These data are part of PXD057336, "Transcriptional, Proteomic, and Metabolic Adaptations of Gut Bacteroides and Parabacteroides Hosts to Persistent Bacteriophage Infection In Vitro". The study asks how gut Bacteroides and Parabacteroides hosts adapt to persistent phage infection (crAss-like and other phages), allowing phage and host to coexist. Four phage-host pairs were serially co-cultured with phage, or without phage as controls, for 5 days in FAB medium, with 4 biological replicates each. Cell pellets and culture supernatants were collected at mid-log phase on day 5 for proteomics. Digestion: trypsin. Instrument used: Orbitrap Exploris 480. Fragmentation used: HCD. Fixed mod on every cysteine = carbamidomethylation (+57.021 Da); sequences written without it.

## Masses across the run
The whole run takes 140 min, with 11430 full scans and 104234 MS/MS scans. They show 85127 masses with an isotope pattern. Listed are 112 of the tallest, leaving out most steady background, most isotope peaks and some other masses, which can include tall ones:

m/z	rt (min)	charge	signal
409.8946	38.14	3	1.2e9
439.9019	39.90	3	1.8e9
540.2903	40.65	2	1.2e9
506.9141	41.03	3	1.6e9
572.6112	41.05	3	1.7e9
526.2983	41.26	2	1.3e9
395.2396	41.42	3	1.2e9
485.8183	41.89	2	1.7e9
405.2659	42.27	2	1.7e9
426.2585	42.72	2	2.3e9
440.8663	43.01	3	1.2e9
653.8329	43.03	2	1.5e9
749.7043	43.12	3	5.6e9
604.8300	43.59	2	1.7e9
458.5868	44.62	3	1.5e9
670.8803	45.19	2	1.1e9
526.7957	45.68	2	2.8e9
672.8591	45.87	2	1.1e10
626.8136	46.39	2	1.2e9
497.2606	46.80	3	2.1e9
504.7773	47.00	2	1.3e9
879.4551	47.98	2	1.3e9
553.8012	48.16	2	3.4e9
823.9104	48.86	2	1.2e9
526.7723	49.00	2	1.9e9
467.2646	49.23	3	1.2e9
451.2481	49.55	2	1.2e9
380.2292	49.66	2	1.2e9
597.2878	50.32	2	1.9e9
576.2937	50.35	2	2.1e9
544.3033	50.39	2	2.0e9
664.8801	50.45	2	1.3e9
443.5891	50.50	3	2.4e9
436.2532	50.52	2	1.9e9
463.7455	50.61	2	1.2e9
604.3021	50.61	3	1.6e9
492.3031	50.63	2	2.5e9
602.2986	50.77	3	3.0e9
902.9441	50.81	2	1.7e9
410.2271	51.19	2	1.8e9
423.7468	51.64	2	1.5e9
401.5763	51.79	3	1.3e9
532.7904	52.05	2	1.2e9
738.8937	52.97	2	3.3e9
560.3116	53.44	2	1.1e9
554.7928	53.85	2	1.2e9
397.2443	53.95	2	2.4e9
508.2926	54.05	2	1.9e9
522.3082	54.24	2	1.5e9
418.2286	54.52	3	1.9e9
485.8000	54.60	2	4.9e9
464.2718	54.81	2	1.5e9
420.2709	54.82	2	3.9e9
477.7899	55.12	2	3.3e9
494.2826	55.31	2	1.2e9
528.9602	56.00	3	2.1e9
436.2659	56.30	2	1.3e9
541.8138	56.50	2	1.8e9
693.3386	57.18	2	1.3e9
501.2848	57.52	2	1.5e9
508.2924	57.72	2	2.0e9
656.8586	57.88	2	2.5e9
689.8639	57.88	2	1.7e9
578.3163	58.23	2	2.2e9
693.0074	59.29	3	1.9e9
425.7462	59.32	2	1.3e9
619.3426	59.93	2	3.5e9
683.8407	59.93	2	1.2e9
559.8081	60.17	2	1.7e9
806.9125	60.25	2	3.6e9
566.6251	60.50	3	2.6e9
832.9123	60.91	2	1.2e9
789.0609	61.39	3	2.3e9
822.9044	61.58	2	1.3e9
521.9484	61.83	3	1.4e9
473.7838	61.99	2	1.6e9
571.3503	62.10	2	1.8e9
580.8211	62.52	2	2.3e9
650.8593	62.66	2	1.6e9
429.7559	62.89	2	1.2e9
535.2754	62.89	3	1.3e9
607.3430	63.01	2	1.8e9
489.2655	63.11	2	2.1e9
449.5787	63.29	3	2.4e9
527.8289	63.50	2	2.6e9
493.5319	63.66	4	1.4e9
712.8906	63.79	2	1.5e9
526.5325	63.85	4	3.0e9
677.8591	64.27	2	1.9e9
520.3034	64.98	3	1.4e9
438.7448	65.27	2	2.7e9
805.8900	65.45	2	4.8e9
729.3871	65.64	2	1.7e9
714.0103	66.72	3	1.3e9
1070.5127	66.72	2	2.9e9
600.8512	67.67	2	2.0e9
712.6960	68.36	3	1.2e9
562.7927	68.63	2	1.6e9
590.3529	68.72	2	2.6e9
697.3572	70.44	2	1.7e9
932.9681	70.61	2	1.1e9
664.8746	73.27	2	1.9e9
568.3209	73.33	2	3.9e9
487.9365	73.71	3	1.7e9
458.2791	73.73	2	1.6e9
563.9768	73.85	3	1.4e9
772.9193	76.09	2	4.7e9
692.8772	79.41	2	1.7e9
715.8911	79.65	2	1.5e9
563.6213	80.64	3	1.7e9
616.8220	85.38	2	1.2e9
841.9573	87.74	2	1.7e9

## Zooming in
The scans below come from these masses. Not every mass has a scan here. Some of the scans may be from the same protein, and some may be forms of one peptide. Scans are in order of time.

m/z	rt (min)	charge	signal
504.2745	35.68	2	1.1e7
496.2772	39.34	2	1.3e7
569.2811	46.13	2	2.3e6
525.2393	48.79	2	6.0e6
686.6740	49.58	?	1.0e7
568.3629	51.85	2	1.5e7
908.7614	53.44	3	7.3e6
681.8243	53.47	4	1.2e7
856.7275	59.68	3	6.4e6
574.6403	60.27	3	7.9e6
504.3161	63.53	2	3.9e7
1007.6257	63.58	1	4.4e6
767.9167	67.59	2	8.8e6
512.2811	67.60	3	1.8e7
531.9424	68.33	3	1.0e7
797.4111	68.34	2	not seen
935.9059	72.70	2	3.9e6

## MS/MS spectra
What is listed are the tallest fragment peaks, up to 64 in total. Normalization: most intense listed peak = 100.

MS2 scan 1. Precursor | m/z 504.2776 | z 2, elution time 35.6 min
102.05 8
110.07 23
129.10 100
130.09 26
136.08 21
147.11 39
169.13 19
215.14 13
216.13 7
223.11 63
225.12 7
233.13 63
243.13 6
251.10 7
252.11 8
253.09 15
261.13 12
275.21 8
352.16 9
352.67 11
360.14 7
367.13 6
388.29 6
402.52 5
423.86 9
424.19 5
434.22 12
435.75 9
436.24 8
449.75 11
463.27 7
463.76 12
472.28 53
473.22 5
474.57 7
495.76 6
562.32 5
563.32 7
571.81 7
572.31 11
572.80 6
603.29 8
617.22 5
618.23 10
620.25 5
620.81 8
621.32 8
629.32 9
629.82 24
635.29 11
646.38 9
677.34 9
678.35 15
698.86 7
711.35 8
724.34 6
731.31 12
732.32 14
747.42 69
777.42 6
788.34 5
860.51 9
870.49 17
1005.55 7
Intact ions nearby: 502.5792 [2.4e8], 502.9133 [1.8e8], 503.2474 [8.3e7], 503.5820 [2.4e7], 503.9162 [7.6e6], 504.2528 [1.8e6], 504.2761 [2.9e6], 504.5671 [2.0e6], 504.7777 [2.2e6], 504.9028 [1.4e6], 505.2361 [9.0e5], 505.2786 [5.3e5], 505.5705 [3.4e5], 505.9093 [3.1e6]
Annotation: y1 = 147.11; y2 = 275.21; y3 = 388.29; y5 = 646.38; y6 = 747.42; y7 = 860.51; b2 = 261.13; b5 = 620.25; y1-H2O = 129.10; y1-NH3 = 130.09; a2 = 233.13; prec-CH4SO++ = 472.28; prec-NH3++ = 495.76; internal TEE = 360.14; E immonium = 102.05
ID: M[+15.9949]ITEELKK
Probability correct: 99%
Other contenders: nothing close
Source protein: Phosphotransferase (DWZ32_07935, A0AB37MD93, Bacteroides intestinalis)

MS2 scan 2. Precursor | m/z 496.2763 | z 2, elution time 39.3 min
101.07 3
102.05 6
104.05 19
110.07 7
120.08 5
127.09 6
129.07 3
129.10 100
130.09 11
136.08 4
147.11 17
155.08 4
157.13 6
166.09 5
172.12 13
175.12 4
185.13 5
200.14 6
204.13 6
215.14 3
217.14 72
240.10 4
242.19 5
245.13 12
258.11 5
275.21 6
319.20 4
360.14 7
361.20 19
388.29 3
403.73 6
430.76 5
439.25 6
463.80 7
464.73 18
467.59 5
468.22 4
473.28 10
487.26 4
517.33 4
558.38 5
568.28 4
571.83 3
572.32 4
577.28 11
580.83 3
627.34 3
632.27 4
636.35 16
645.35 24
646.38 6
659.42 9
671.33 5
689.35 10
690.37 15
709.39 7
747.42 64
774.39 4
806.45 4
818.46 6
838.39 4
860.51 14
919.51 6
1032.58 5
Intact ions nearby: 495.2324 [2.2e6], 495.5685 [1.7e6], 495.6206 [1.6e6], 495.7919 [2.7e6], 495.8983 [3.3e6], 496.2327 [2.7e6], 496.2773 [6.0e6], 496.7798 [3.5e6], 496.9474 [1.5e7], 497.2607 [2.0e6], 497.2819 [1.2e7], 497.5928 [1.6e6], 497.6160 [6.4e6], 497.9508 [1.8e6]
Compared with scan 1, the neutral mass is about 16.00 Da lighter. The peaks in common include that scan's y1, y2, y3, y5, y6 and y7.
Annotation: y1 = 147.11; y2 = 275.21; y3 = 388.29; y4 = 517.33; y5 = 646.38; y6 = 747.42; y7 = 860.51; y7++ = 430.76; b2 = 245.13; y1-H2O = 129.10; y1-NH3 = 130.09; a2 = 217.14; internal TEE = 360.14; E immonium = 102.05; M immonium = 104.05
ID: MITEELKK
Probability correct: 99%
Other contenders: nothing close
Source protein: Phosphotransferase (DWZ32_07935, A0AB37MD93, Bacteroides intestinalis)
Looks chimeric with: AKEQLTKLEETAK, charge 3, m/z 496.95; its peaks: b2 = 200.14; y3 = 319.20; y5 = 577.28; y6 = 690.37; y7 = 818.46; y8 = 919.51

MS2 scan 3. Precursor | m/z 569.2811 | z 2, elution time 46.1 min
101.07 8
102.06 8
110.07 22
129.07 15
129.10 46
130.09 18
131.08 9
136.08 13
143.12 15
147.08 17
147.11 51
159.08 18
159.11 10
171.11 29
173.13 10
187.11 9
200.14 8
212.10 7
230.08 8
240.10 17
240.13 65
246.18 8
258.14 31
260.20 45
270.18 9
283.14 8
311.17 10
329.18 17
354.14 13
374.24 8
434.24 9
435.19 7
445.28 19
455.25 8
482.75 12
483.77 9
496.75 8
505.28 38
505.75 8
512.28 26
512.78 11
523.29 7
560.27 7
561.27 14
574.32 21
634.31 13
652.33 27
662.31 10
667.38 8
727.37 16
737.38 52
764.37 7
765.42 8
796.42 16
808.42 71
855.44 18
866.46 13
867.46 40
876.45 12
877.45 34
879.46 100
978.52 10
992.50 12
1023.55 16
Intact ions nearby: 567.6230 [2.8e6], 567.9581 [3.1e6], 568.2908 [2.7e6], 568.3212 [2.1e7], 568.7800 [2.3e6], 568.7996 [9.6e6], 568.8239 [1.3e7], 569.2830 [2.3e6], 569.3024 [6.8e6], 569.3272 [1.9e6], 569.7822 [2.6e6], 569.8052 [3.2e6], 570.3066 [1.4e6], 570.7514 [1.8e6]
Annotation: y1 = 147.11; y4 = 523.29; y5 = 652.33; y6 = 765.42; y7 = 879.46; y1-H2O = 129.10; y1-NH3 = 130.09; y4-H2O = 505.28; b2-H2O = 240.10; b3-H2O = 354.14; a1 = 102.06; prec-NH3++ = 560.27; Q immonium = 101.07
ID: EQNIEQTFK as its M+1 isotope
Probability correct: 99%
Other contenders: nothing close
Source protein: Phosphotransferase (DWZ32_07935, A0AB37MD93, Bacteroides intestinalis)

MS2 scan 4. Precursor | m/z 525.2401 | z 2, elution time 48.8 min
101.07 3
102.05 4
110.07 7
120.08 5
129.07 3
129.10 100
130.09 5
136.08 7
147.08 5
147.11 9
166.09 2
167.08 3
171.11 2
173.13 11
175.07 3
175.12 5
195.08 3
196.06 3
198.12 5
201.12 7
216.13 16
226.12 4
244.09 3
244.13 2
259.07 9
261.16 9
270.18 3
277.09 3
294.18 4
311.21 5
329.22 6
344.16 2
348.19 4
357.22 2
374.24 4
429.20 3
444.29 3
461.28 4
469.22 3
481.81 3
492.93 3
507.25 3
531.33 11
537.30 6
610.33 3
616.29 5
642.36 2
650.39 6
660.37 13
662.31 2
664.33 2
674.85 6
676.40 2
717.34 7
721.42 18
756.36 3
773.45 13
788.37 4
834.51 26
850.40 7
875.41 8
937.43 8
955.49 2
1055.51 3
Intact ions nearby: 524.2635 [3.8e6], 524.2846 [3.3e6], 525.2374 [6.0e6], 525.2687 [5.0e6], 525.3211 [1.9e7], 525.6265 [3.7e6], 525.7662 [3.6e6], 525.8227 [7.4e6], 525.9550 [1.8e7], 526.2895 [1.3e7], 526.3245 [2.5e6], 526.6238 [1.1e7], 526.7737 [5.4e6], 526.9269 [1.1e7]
Annotation: y1 = 175.12; y3 = 469.22; y4 = 616.29; y5 = 717.34; y6 = 788.37; y7 = 875.41; b2 = 175.07; y7-H2O++ = 429.20; b3-H2O = 244.09; a2 = 147.08; F immonium = 120.08; Y immonium = 136.08
ID: SSSATFMYR
Probability correct: 90%
Other contenders: nothing close
Source protein: Phosphotransferase (DWZ32_07935, A0AB37MD93, Bacteroides intestinalis)
Looks chimeric with: SKLALYINK, charge 2, m/z 525.32; its peaks: y1 = 147.11; b2 = 216.13; y2 = 261.16; b3 = 329.22; y3 = 374.24; y4 = 537.30; y5 = 650.39; b6 = 676.40; y6 = 721.42; y7 = 834.51

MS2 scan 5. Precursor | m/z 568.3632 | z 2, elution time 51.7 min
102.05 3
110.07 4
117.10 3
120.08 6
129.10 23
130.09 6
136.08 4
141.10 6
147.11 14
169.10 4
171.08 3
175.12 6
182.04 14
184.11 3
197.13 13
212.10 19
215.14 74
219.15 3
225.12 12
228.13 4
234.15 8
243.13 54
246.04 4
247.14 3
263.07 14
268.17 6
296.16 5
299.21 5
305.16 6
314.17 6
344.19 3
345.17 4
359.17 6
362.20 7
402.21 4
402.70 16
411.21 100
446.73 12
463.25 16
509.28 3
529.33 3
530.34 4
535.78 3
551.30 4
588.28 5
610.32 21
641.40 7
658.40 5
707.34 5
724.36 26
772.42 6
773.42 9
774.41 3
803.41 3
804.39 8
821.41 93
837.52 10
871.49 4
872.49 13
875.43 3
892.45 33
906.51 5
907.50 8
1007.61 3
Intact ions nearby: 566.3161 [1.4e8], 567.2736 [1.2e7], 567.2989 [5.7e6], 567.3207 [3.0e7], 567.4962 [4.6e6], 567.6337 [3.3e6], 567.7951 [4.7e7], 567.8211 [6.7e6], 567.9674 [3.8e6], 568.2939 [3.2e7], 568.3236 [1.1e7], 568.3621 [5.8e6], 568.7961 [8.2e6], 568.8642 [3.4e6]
Annotation: y1 = 147.11; y6 = 641.40; y8 = 837.52; b3 = 299.21; y1-H2O = 129.10; y1-NH3 = 130.09; b2-NH3 = 169.10
ID: KGLPVPQVVAK
Probability correct: 90%
Other contenders: nothing close
Source protein: Phosphotransferase (DWZ32_07935, A0AB37MD93, Bacteroides intestinalis)
Looks chimeric with: ELAPNFTQSK, charge 2, m/z 567.79; its peaks: y2 = 234.15; b2 = 243.13; b3 = 314.17; y3 = 362.20; y4 = 463.25; y5 = 610.32; y6 = 724.36; y7 = 821.41; y8 = 892.45

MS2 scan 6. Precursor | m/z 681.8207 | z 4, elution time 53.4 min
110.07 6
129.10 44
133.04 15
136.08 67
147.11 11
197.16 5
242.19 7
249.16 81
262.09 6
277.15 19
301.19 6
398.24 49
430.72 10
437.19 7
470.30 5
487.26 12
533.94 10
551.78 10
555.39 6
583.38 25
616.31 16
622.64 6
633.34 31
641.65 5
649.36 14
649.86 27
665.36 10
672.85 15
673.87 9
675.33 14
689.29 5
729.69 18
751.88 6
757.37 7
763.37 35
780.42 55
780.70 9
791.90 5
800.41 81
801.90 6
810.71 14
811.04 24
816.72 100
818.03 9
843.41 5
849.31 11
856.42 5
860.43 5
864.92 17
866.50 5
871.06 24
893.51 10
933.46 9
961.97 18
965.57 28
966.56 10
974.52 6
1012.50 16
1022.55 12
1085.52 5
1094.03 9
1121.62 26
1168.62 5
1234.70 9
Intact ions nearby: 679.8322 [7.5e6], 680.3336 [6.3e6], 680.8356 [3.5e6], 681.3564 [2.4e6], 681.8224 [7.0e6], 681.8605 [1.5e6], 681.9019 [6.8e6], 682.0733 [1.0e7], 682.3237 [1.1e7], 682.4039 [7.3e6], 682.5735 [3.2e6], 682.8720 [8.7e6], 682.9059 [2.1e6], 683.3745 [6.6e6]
Annotation: y8 = 860.43; y8++ = 430.72; y9++ = 487.26; y10++ = 551.78; y11++ = 616.31; y12++ = 672.85; y14++ = 751.88; y15++ = 800.41; y15+++ = 533.94; y17++ = 933.46; y17+++ = 622.64; y18++ = 961.97; y18+++ = 641.65; y19++ = 1012.50; y19+++ = 675.33; y20++ = 1094.03; y20+++ = 729.69; y22+++ = 816.72; y23+++ = 871.06; b2 = 277.15; b3 = 437.19; y8-NH3 = 843.41; y15-NH3++ = 791.90; a2 = 249.16; internal CT = 262.09; H immonium = 110.07; C(cam) immonium = 133.04; Y immonium = 136.08
ID: LYCTYTGHEPGTIEELPSSGSNRR
Probability correct: 99%
Other contenders: nothing close
Source protein: Phosphotransferase (DWZ32_07935, A0AB37MD93, Bacteroides intestinalis)

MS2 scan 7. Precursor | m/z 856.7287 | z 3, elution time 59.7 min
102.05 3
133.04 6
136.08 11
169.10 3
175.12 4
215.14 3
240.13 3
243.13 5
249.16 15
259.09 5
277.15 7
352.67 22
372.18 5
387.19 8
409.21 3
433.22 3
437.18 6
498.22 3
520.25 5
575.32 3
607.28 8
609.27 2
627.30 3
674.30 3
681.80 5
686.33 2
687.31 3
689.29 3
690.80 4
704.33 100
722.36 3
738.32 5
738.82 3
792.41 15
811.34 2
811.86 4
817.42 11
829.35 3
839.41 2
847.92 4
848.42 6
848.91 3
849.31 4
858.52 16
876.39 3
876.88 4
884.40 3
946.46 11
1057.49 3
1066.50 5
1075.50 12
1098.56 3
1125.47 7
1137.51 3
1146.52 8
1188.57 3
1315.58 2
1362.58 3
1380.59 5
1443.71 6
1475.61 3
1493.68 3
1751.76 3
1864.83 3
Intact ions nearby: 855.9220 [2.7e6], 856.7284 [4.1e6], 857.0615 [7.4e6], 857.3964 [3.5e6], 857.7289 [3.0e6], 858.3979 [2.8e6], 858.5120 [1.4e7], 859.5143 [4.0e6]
Compared with scan 6, the neutral mass is about 156.09 Da lighter. Shared peaks include that scan's b2 and b3. Shifted by that mass, divided by the ion's charge: scan 6's y8 to 704.33 (y7 here), y8++ to 352.67 (y7++ here), y9++ to 409.21 (y8++ here), y15++ to 722.36 (y14++ here).
Annotation: y1 = 175.12; y4 = 433.22; y5 = 520.25; y6 = 607.28; y7 = 704.33; y7++ = 352.67; y8 = 817.42; y8++ = 409.21; y9 = 946.46; y10 = 1075.50; y11 = 1188.57; y14 = 1443.71; y14++ = 722.36; y20++ = 1066.50; y21++ = 1146.52; b2 = 277.15; b3 = 437.18; b9 = 1125.47; b12 = 1380.59; b12++ = 690.80; b13 = 1493.68; b14++ = 811.86; b15 = 1751.76; b15++ = 876.39; b16 = 1864.83; y7-H2O = 686.33; y7-NH3 = 687.31; y10-H2O = 1057.49; y21-H2O++ = 1137.51; b12-H2O = 1362.58; b12-H2O++ = 681.80; b13-H2O++ = 738.32; a2 = 249.16; internal TI = 215.14; internal IE = 243.13; internal EE = 259.09; internal IEE = 372.18; internal PGTIEE = 627.30; E immonium = 102.05; C(cam) immonium = 133.04; Y immonium = 136.08
ID: LYCTYTGHEPGTIEELPSSGSNR
Probability correct: 99%
Other contenders: nothing close
Source protein: Phosphotransferase (DWZ32_07935, A0AB37MD93, Bacteroides intestinalis)

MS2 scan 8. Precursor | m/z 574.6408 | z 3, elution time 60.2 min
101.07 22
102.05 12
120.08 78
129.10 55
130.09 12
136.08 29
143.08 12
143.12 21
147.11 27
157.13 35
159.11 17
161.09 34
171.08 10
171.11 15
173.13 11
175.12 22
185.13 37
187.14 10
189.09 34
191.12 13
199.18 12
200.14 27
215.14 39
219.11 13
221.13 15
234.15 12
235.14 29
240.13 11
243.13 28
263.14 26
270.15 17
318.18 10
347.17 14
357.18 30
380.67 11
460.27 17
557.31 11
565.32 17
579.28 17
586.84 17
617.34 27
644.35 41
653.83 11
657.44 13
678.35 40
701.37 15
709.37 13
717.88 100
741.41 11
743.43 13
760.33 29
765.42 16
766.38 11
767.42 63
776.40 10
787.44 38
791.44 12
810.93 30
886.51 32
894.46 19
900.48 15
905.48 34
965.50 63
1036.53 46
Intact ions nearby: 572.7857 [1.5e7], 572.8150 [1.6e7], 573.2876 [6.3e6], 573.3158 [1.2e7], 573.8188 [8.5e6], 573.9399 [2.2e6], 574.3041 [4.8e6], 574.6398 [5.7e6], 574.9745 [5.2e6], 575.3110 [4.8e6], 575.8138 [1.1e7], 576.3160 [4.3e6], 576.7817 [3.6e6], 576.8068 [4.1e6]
Annotation: y1 = 147.11; y5 = 657.44; y9++ = 586.84; y10++ = 644.35; y11++ = 717.88; y12++ = 767.42; y13++ = 810.93; b2 = 189.09; y1-H2O = 129.10; y1-NH3 = 130.09; y3-NH3++ = 200.14; y11-NH3++ = 709.37; b2-H2O = 171.08; b3-H2O = 270.15; a2 = 161.09; Q immonium = 101.07; E immonium = 102.05; F immonium = 120.08
ID: TSVFDEEEKQLLRK
Probability correct: 99%
Other contenders: nothing close
Source protein: Phosphotransferase (DWZ32_07935, A0AB37MD93, Bacteroides intestinalis)

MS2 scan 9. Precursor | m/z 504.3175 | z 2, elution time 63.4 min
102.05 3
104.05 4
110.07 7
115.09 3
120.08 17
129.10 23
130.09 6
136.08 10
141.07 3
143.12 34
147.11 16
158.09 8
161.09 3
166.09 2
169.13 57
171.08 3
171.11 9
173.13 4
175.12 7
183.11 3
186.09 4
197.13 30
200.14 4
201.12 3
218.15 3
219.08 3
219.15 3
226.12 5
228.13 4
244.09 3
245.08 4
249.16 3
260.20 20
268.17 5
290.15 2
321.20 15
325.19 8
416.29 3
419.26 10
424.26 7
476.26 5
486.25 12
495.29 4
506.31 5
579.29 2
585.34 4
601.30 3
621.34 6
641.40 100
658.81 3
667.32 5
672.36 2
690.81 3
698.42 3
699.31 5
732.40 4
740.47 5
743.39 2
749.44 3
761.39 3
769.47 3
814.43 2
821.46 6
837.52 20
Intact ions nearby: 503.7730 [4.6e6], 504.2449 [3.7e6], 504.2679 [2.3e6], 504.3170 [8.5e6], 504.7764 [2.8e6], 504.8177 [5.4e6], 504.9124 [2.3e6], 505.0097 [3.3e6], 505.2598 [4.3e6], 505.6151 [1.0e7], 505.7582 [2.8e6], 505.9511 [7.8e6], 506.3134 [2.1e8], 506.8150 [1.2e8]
Compared with scan 5, the neutral mass is about 128.09 Da lighter. Shared peaks include scan 5's y1, y6 and y8. Moved by the same mass: scan 5's b3 to 171.11 (b2 here).
Annotation: y1 = 147.11; y2 = 218.15; y4 = 416.29; y6 = 641.40; y6++ = 321.20; y7 = 740.47; y8 = 837.52; y8++ = 419.26; b2 = 171.11; b3 = 268.17; y1-H2O = 129.10; y1-NH3 = 130.09; y2-H2O = 200.14; y2-NH3 = 201.12; a2 = 143.12; internal VPQ = 325.19; internal VPQV = 424.26; internal PQVVA = 495.29
ID: GLPVPQVVAK
Probability correct: 99%
Other contenders: nothing close
Source protein: Phosphotransferase (DWZ32_07935, A0AB37MD93, Bacteroides intestinalis)
Looks chimeric with: TVREVLAAADPELK, charge 3, m/z 504.62; its peaks: y2 = 260.20; b5 = 585.34; y6 = 672.36; b6 = 698.42; y7 = 743.39; y8 = 814.43

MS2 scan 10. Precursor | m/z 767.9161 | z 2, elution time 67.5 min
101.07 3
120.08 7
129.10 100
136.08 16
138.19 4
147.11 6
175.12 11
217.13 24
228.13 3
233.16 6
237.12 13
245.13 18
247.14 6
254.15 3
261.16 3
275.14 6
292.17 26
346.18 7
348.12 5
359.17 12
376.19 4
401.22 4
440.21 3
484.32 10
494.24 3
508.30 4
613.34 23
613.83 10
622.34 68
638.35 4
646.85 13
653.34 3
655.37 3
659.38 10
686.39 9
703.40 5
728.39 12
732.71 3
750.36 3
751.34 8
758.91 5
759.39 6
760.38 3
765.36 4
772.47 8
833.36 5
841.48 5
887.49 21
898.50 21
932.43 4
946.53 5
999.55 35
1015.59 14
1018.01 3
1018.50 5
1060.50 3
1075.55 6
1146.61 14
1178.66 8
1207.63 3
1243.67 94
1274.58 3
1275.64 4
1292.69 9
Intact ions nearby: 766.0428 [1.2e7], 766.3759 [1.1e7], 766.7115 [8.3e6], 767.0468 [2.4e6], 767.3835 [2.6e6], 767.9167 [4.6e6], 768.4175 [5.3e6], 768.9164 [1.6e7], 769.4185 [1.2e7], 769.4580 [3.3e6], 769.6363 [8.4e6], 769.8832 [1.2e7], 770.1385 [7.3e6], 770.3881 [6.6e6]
Annotation: y1 = 175.12; y4 = 484.32; y6 = 728.39; y7 = 841.48; y8 = 898.50; y9 = 999.55; y10 = 1146.61; y11 = 1243.67; y11++ = 622.34; y12++ = 686.39; b2 = 292.17; b2-NH3 = 275.14; prec-H2O++ = 758.91; internal PF-CO = 217.13; internal PF = 245.13; internal PFT = 346.18; F immonium = 120.08; Y immonium = 136.08
ID: YKPFTGLDEPVIR
Probability correct: 99%
Other contenders: nothing close
Source protein: Phosphotransferase (DWZ32_07935, A0AB37MD93, Bacteroides intestinalis)
Looks chimeric with: MINYKDLGLVNTR, charge 2, m/z 768.91; its peaks: b3 = 359.17; y6 = 659.38; b6 = 765.36; y7 = 772.47; y8 = 887.49; y9 = 1015.59; y10 = 1178.66; y11 = 1292.69

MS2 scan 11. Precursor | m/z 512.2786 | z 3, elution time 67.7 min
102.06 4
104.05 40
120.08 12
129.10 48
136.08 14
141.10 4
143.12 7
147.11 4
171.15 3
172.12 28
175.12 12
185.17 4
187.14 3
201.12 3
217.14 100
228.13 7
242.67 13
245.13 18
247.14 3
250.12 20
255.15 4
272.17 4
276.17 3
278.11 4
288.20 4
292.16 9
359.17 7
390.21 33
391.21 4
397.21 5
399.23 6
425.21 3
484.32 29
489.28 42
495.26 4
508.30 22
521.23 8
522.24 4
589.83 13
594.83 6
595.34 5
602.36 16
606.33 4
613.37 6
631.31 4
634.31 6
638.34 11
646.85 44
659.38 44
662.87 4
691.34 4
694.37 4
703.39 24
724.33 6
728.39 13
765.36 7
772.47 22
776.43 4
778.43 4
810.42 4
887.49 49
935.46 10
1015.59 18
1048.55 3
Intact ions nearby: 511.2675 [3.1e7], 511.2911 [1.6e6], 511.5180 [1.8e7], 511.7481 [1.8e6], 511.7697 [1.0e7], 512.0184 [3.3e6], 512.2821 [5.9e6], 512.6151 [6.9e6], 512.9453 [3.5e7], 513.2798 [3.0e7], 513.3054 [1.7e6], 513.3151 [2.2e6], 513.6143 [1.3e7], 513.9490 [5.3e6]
The same neutral mass as scan 10, at another charge and at about the same time. Recurring here: that scan's b2, y1, y4 and y6.
Annotation: y1 = 175.12; y2 = 288.20; y4 = 484.32; y4++ = 242.67; y5 = 613.37; y6 = 728.39; b2 = 292.16; b6 = 694.37; E immonium = 102.06; F immonium = 120.08; Y immonium = 136.08
ID: YKPFTGLDEPVIR
Probability correct: 90%
Other contenders: nothing close
Source protein: Phosphotransferase (DWZ32_07935, A0AB37MD93, Bacteroides intestinalis)
Looks chimeric with: MINYKDLGLVNTR, charge 3, m/z 512.95; its peaks: b2 = 245.13; y2 = 276.17; b3 = 359.17; y3 = 390.21; y4 = 489.28; b4 = 522.24; y5 = 602.36; y6 = 659.38; b6 = 765.36; y7 = 772.47; y8 = 887.49; b8 = 935.46; y9 = 1015.59; b9 = 1048.55

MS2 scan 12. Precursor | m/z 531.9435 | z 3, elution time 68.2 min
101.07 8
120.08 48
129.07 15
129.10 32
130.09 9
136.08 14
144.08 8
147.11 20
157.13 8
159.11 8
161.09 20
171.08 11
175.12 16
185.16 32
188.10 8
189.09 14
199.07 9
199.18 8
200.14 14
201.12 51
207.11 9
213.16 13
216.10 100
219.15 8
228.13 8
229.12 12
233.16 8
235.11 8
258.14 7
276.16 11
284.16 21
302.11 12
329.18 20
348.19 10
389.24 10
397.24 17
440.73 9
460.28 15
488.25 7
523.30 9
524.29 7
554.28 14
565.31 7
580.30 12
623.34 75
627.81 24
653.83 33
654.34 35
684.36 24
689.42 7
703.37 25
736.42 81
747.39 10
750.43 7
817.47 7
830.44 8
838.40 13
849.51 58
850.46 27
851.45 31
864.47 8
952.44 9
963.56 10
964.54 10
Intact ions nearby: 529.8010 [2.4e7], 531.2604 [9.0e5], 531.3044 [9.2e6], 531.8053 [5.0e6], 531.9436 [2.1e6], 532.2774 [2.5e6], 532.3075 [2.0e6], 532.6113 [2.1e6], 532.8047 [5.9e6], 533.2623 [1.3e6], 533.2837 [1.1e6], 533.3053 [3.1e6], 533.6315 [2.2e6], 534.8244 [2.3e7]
Relative to scan 8, the neutral mass is about 128.09 Da lighter. The peaks in common include that scan's b2. Moved by the same mass, divided by the ion's charge: scan 8's y10++ to 580.30 (y9++ here), y11++ to 653.83 (y10++ here), y12++ to 703.37 (y11++ here).
Annotation: y1 = 175.12; y9++ = 580.30; y10++ = 653.83; y11++ = 703.37; b2 = 189.09; b2-H2O = 171.08; a2 = 161.09; Q immonium = 101.07; F immonium = 120.08; y10++ isotope = 654.34
ID: TSVFDEEEKQLLR
Probability correct: 90%
Other contenders: nothing close
Source protein: Phosphotransferase (DWZ32_07935, A0AB37MD93, Bacteroides intestinalis)
Looks chimeric with: TNILYAIEK, charge 2, m/z 532.80; its peaks: y1 = 147.11; b2 = 216.10; y2 = 276.16; b3 = 329.18; y3 = 389.24; y4 = 460.28; y5 = 623.34; y6 = 736.42; y7 = 849.51

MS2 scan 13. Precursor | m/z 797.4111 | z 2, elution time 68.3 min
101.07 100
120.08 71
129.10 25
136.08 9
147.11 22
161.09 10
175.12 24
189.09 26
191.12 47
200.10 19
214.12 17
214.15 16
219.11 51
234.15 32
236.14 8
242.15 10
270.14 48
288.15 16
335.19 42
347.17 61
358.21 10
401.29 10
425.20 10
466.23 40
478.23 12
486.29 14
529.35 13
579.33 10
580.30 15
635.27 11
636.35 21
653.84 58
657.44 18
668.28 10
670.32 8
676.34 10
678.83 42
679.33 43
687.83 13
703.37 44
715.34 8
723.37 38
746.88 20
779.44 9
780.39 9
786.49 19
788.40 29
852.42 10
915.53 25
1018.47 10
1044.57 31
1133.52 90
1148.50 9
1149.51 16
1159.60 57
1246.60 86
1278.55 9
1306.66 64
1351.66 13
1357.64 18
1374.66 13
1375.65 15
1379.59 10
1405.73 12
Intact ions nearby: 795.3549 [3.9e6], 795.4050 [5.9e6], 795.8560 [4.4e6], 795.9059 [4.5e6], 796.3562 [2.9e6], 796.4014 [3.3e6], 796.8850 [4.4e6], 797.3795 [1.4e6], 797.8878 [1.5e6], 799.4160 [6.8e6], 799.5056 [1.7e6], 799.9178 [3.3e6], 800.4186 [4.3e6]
Same neutral mass as scan 12, in a different charge state and at about the same time. Shared peaks include that scan's b2, y1, y9++, y10++ and y11++.
Annotation: y1 = 175.12; y3 = 401.29; y4 = 529.35; y5 = 657.44; y6 = 786.49; y7 = 915.53; y8 = 1044.57; y9 = 1159.60; y9++ = 580.30; y10 = 1306.66; y10++ = 653.84; y11 = 1405.73; y11++ = 703.37; y12++ = 746.88; b2 = 189.09; b3 = 288.15; b3-H2O = 270.14; a2 = 161.09; prec-H2O++ = 788.40; Q immonium = 101.07; F immonium = 120.08
ID: TSVFDEEEKQLLR
Probability correct: 99%
Other contenders: nothing close
Source protein: Phosphotransferase (DWZ32_07935, A0AB37MD93, Bacteroides intestinalis)

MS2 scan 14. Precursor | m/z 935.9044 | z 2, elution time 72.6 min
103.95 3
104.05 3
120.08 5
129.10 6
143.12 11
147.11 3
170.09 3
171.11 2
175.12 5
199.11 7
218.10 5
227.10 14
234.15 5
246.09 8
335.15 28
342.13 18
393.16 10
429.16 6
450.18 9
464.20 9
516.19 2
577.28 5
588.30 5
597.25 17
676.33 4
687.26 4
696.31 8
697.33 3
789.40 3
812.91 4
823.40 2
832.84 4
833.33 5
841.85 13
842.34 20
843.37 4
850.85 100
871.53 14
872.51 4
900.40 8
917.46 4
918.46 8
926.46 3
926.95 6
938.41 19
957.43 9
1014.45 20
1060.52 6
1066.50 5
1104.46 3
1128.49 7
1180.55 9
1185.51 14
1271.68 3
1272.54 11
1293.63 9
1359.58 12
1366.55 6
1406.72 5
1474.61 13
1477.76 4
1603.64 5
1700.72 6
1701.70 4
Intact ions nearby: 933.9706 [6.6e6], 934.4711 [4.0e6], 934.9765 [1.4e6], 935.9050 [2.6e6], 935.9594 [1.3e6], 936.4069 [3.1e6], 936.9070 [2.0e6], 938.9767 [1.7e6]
Annotation: y1 = 175.12; y2 = 335.15; y3 = 450.18; y4 = 597.25; y5 = 696.31; y7 = 900.40; y8 = 957.43; y9 = 1014.45; y10 = 1128.49; y11 = 1185.51; y12 = 1272.54; y13 = 1359.58; y14 = 1474.61; y15 = 1603.64; y16++ = 850.85; b2 = 171.11; y16-H2O++ = 841.85; y16-NH3++ = 842.34; a2 = 143.12; internal PE-CO = 199.11; internal PE = 227.10; internal PED = 342.13; internal PEDS = 429.16; internal PEDSS = 516.19; F immonium = 120.08
ID: GIPEDSSGNGGGFVFDCR
Probability correct: 99%
Other contenders: nothing close
Source protein: Phosphotransferase (DWZ32_07935, A0AB37MD93, Bacteroides intestinalis)

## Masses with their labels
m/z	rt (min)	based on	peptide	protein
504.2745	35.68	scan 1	M[+15.9949]ITEELKK	Phosphotransferase (A0AB37MD93)
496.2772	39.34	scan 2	MITEELKK	Phosphotransferase (A0AB37MD93)
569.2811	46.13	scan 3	EQNIEQTFK as its M+1 isotope	Phosphotransferase (A0AB37MD93)
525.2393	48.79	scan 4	SSSATFMYR	Phosphotransferase (A0AB37MD93)
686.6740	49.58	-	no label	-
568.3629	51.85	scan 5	KGLPVPQVVAK	Phosphotransferase (A0AB37MD93)
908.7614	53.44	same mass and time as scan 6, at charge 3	LYCTYTGHEPGTIEELPSSGSNRR	Phosphotransferase (A0AB37MD93)
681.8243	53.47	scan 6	LYCTYTGHEPGTIEELPSSGSNRR	Phosphotransferase (A0AB37MD93)
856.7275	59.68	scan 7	LYCTYTGHEPGTIEELPSSGSNR	Phosphotransferase (A0AB37MD93)
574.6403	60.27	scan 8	TSVFDEEEKQLLRK	Phosphotransferase (A0AB37MD93)
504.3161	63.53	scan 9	GLPVPQVVAK	Phosphotransferase (A0AB37MD93)
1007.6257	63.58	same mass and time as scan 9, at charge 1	GLPVPQVVAK	Phosphotransferase (A0AB37MD93)
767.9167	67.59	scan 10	YKPFTGLDEPVIR	Phosphotransferase (A0AB37MD93)
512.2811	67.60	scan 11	YKPFTGLDEPVIR	Phosphotransferase (A0AB37MD93)
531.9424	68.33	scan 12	TSVFDEEEKQLLR	Phosphotransferase (A0AB37MD93)
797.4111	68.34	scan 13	TSVFDEEEKQLLR	Phosphotransferase (A0AB37MD93)
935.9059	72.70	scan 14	GIPEDSSGNGGGFVFDCR	Phosphotransferase (A0AB37MD93)

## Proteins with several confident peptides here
- Scans 1, 2, 3, 4, 5, 6, 7, 8, 9, 10, 11, 12, 13 and 14: 11 peptides of Phosphotransferase (DWZ32_07935, A0AB37MD93, Bacteroides intestinalis). These scans cover residues 1-32, 66-76, 103-116, 186-194, 353-370, 381-393 and 465-473 of its 476 residues.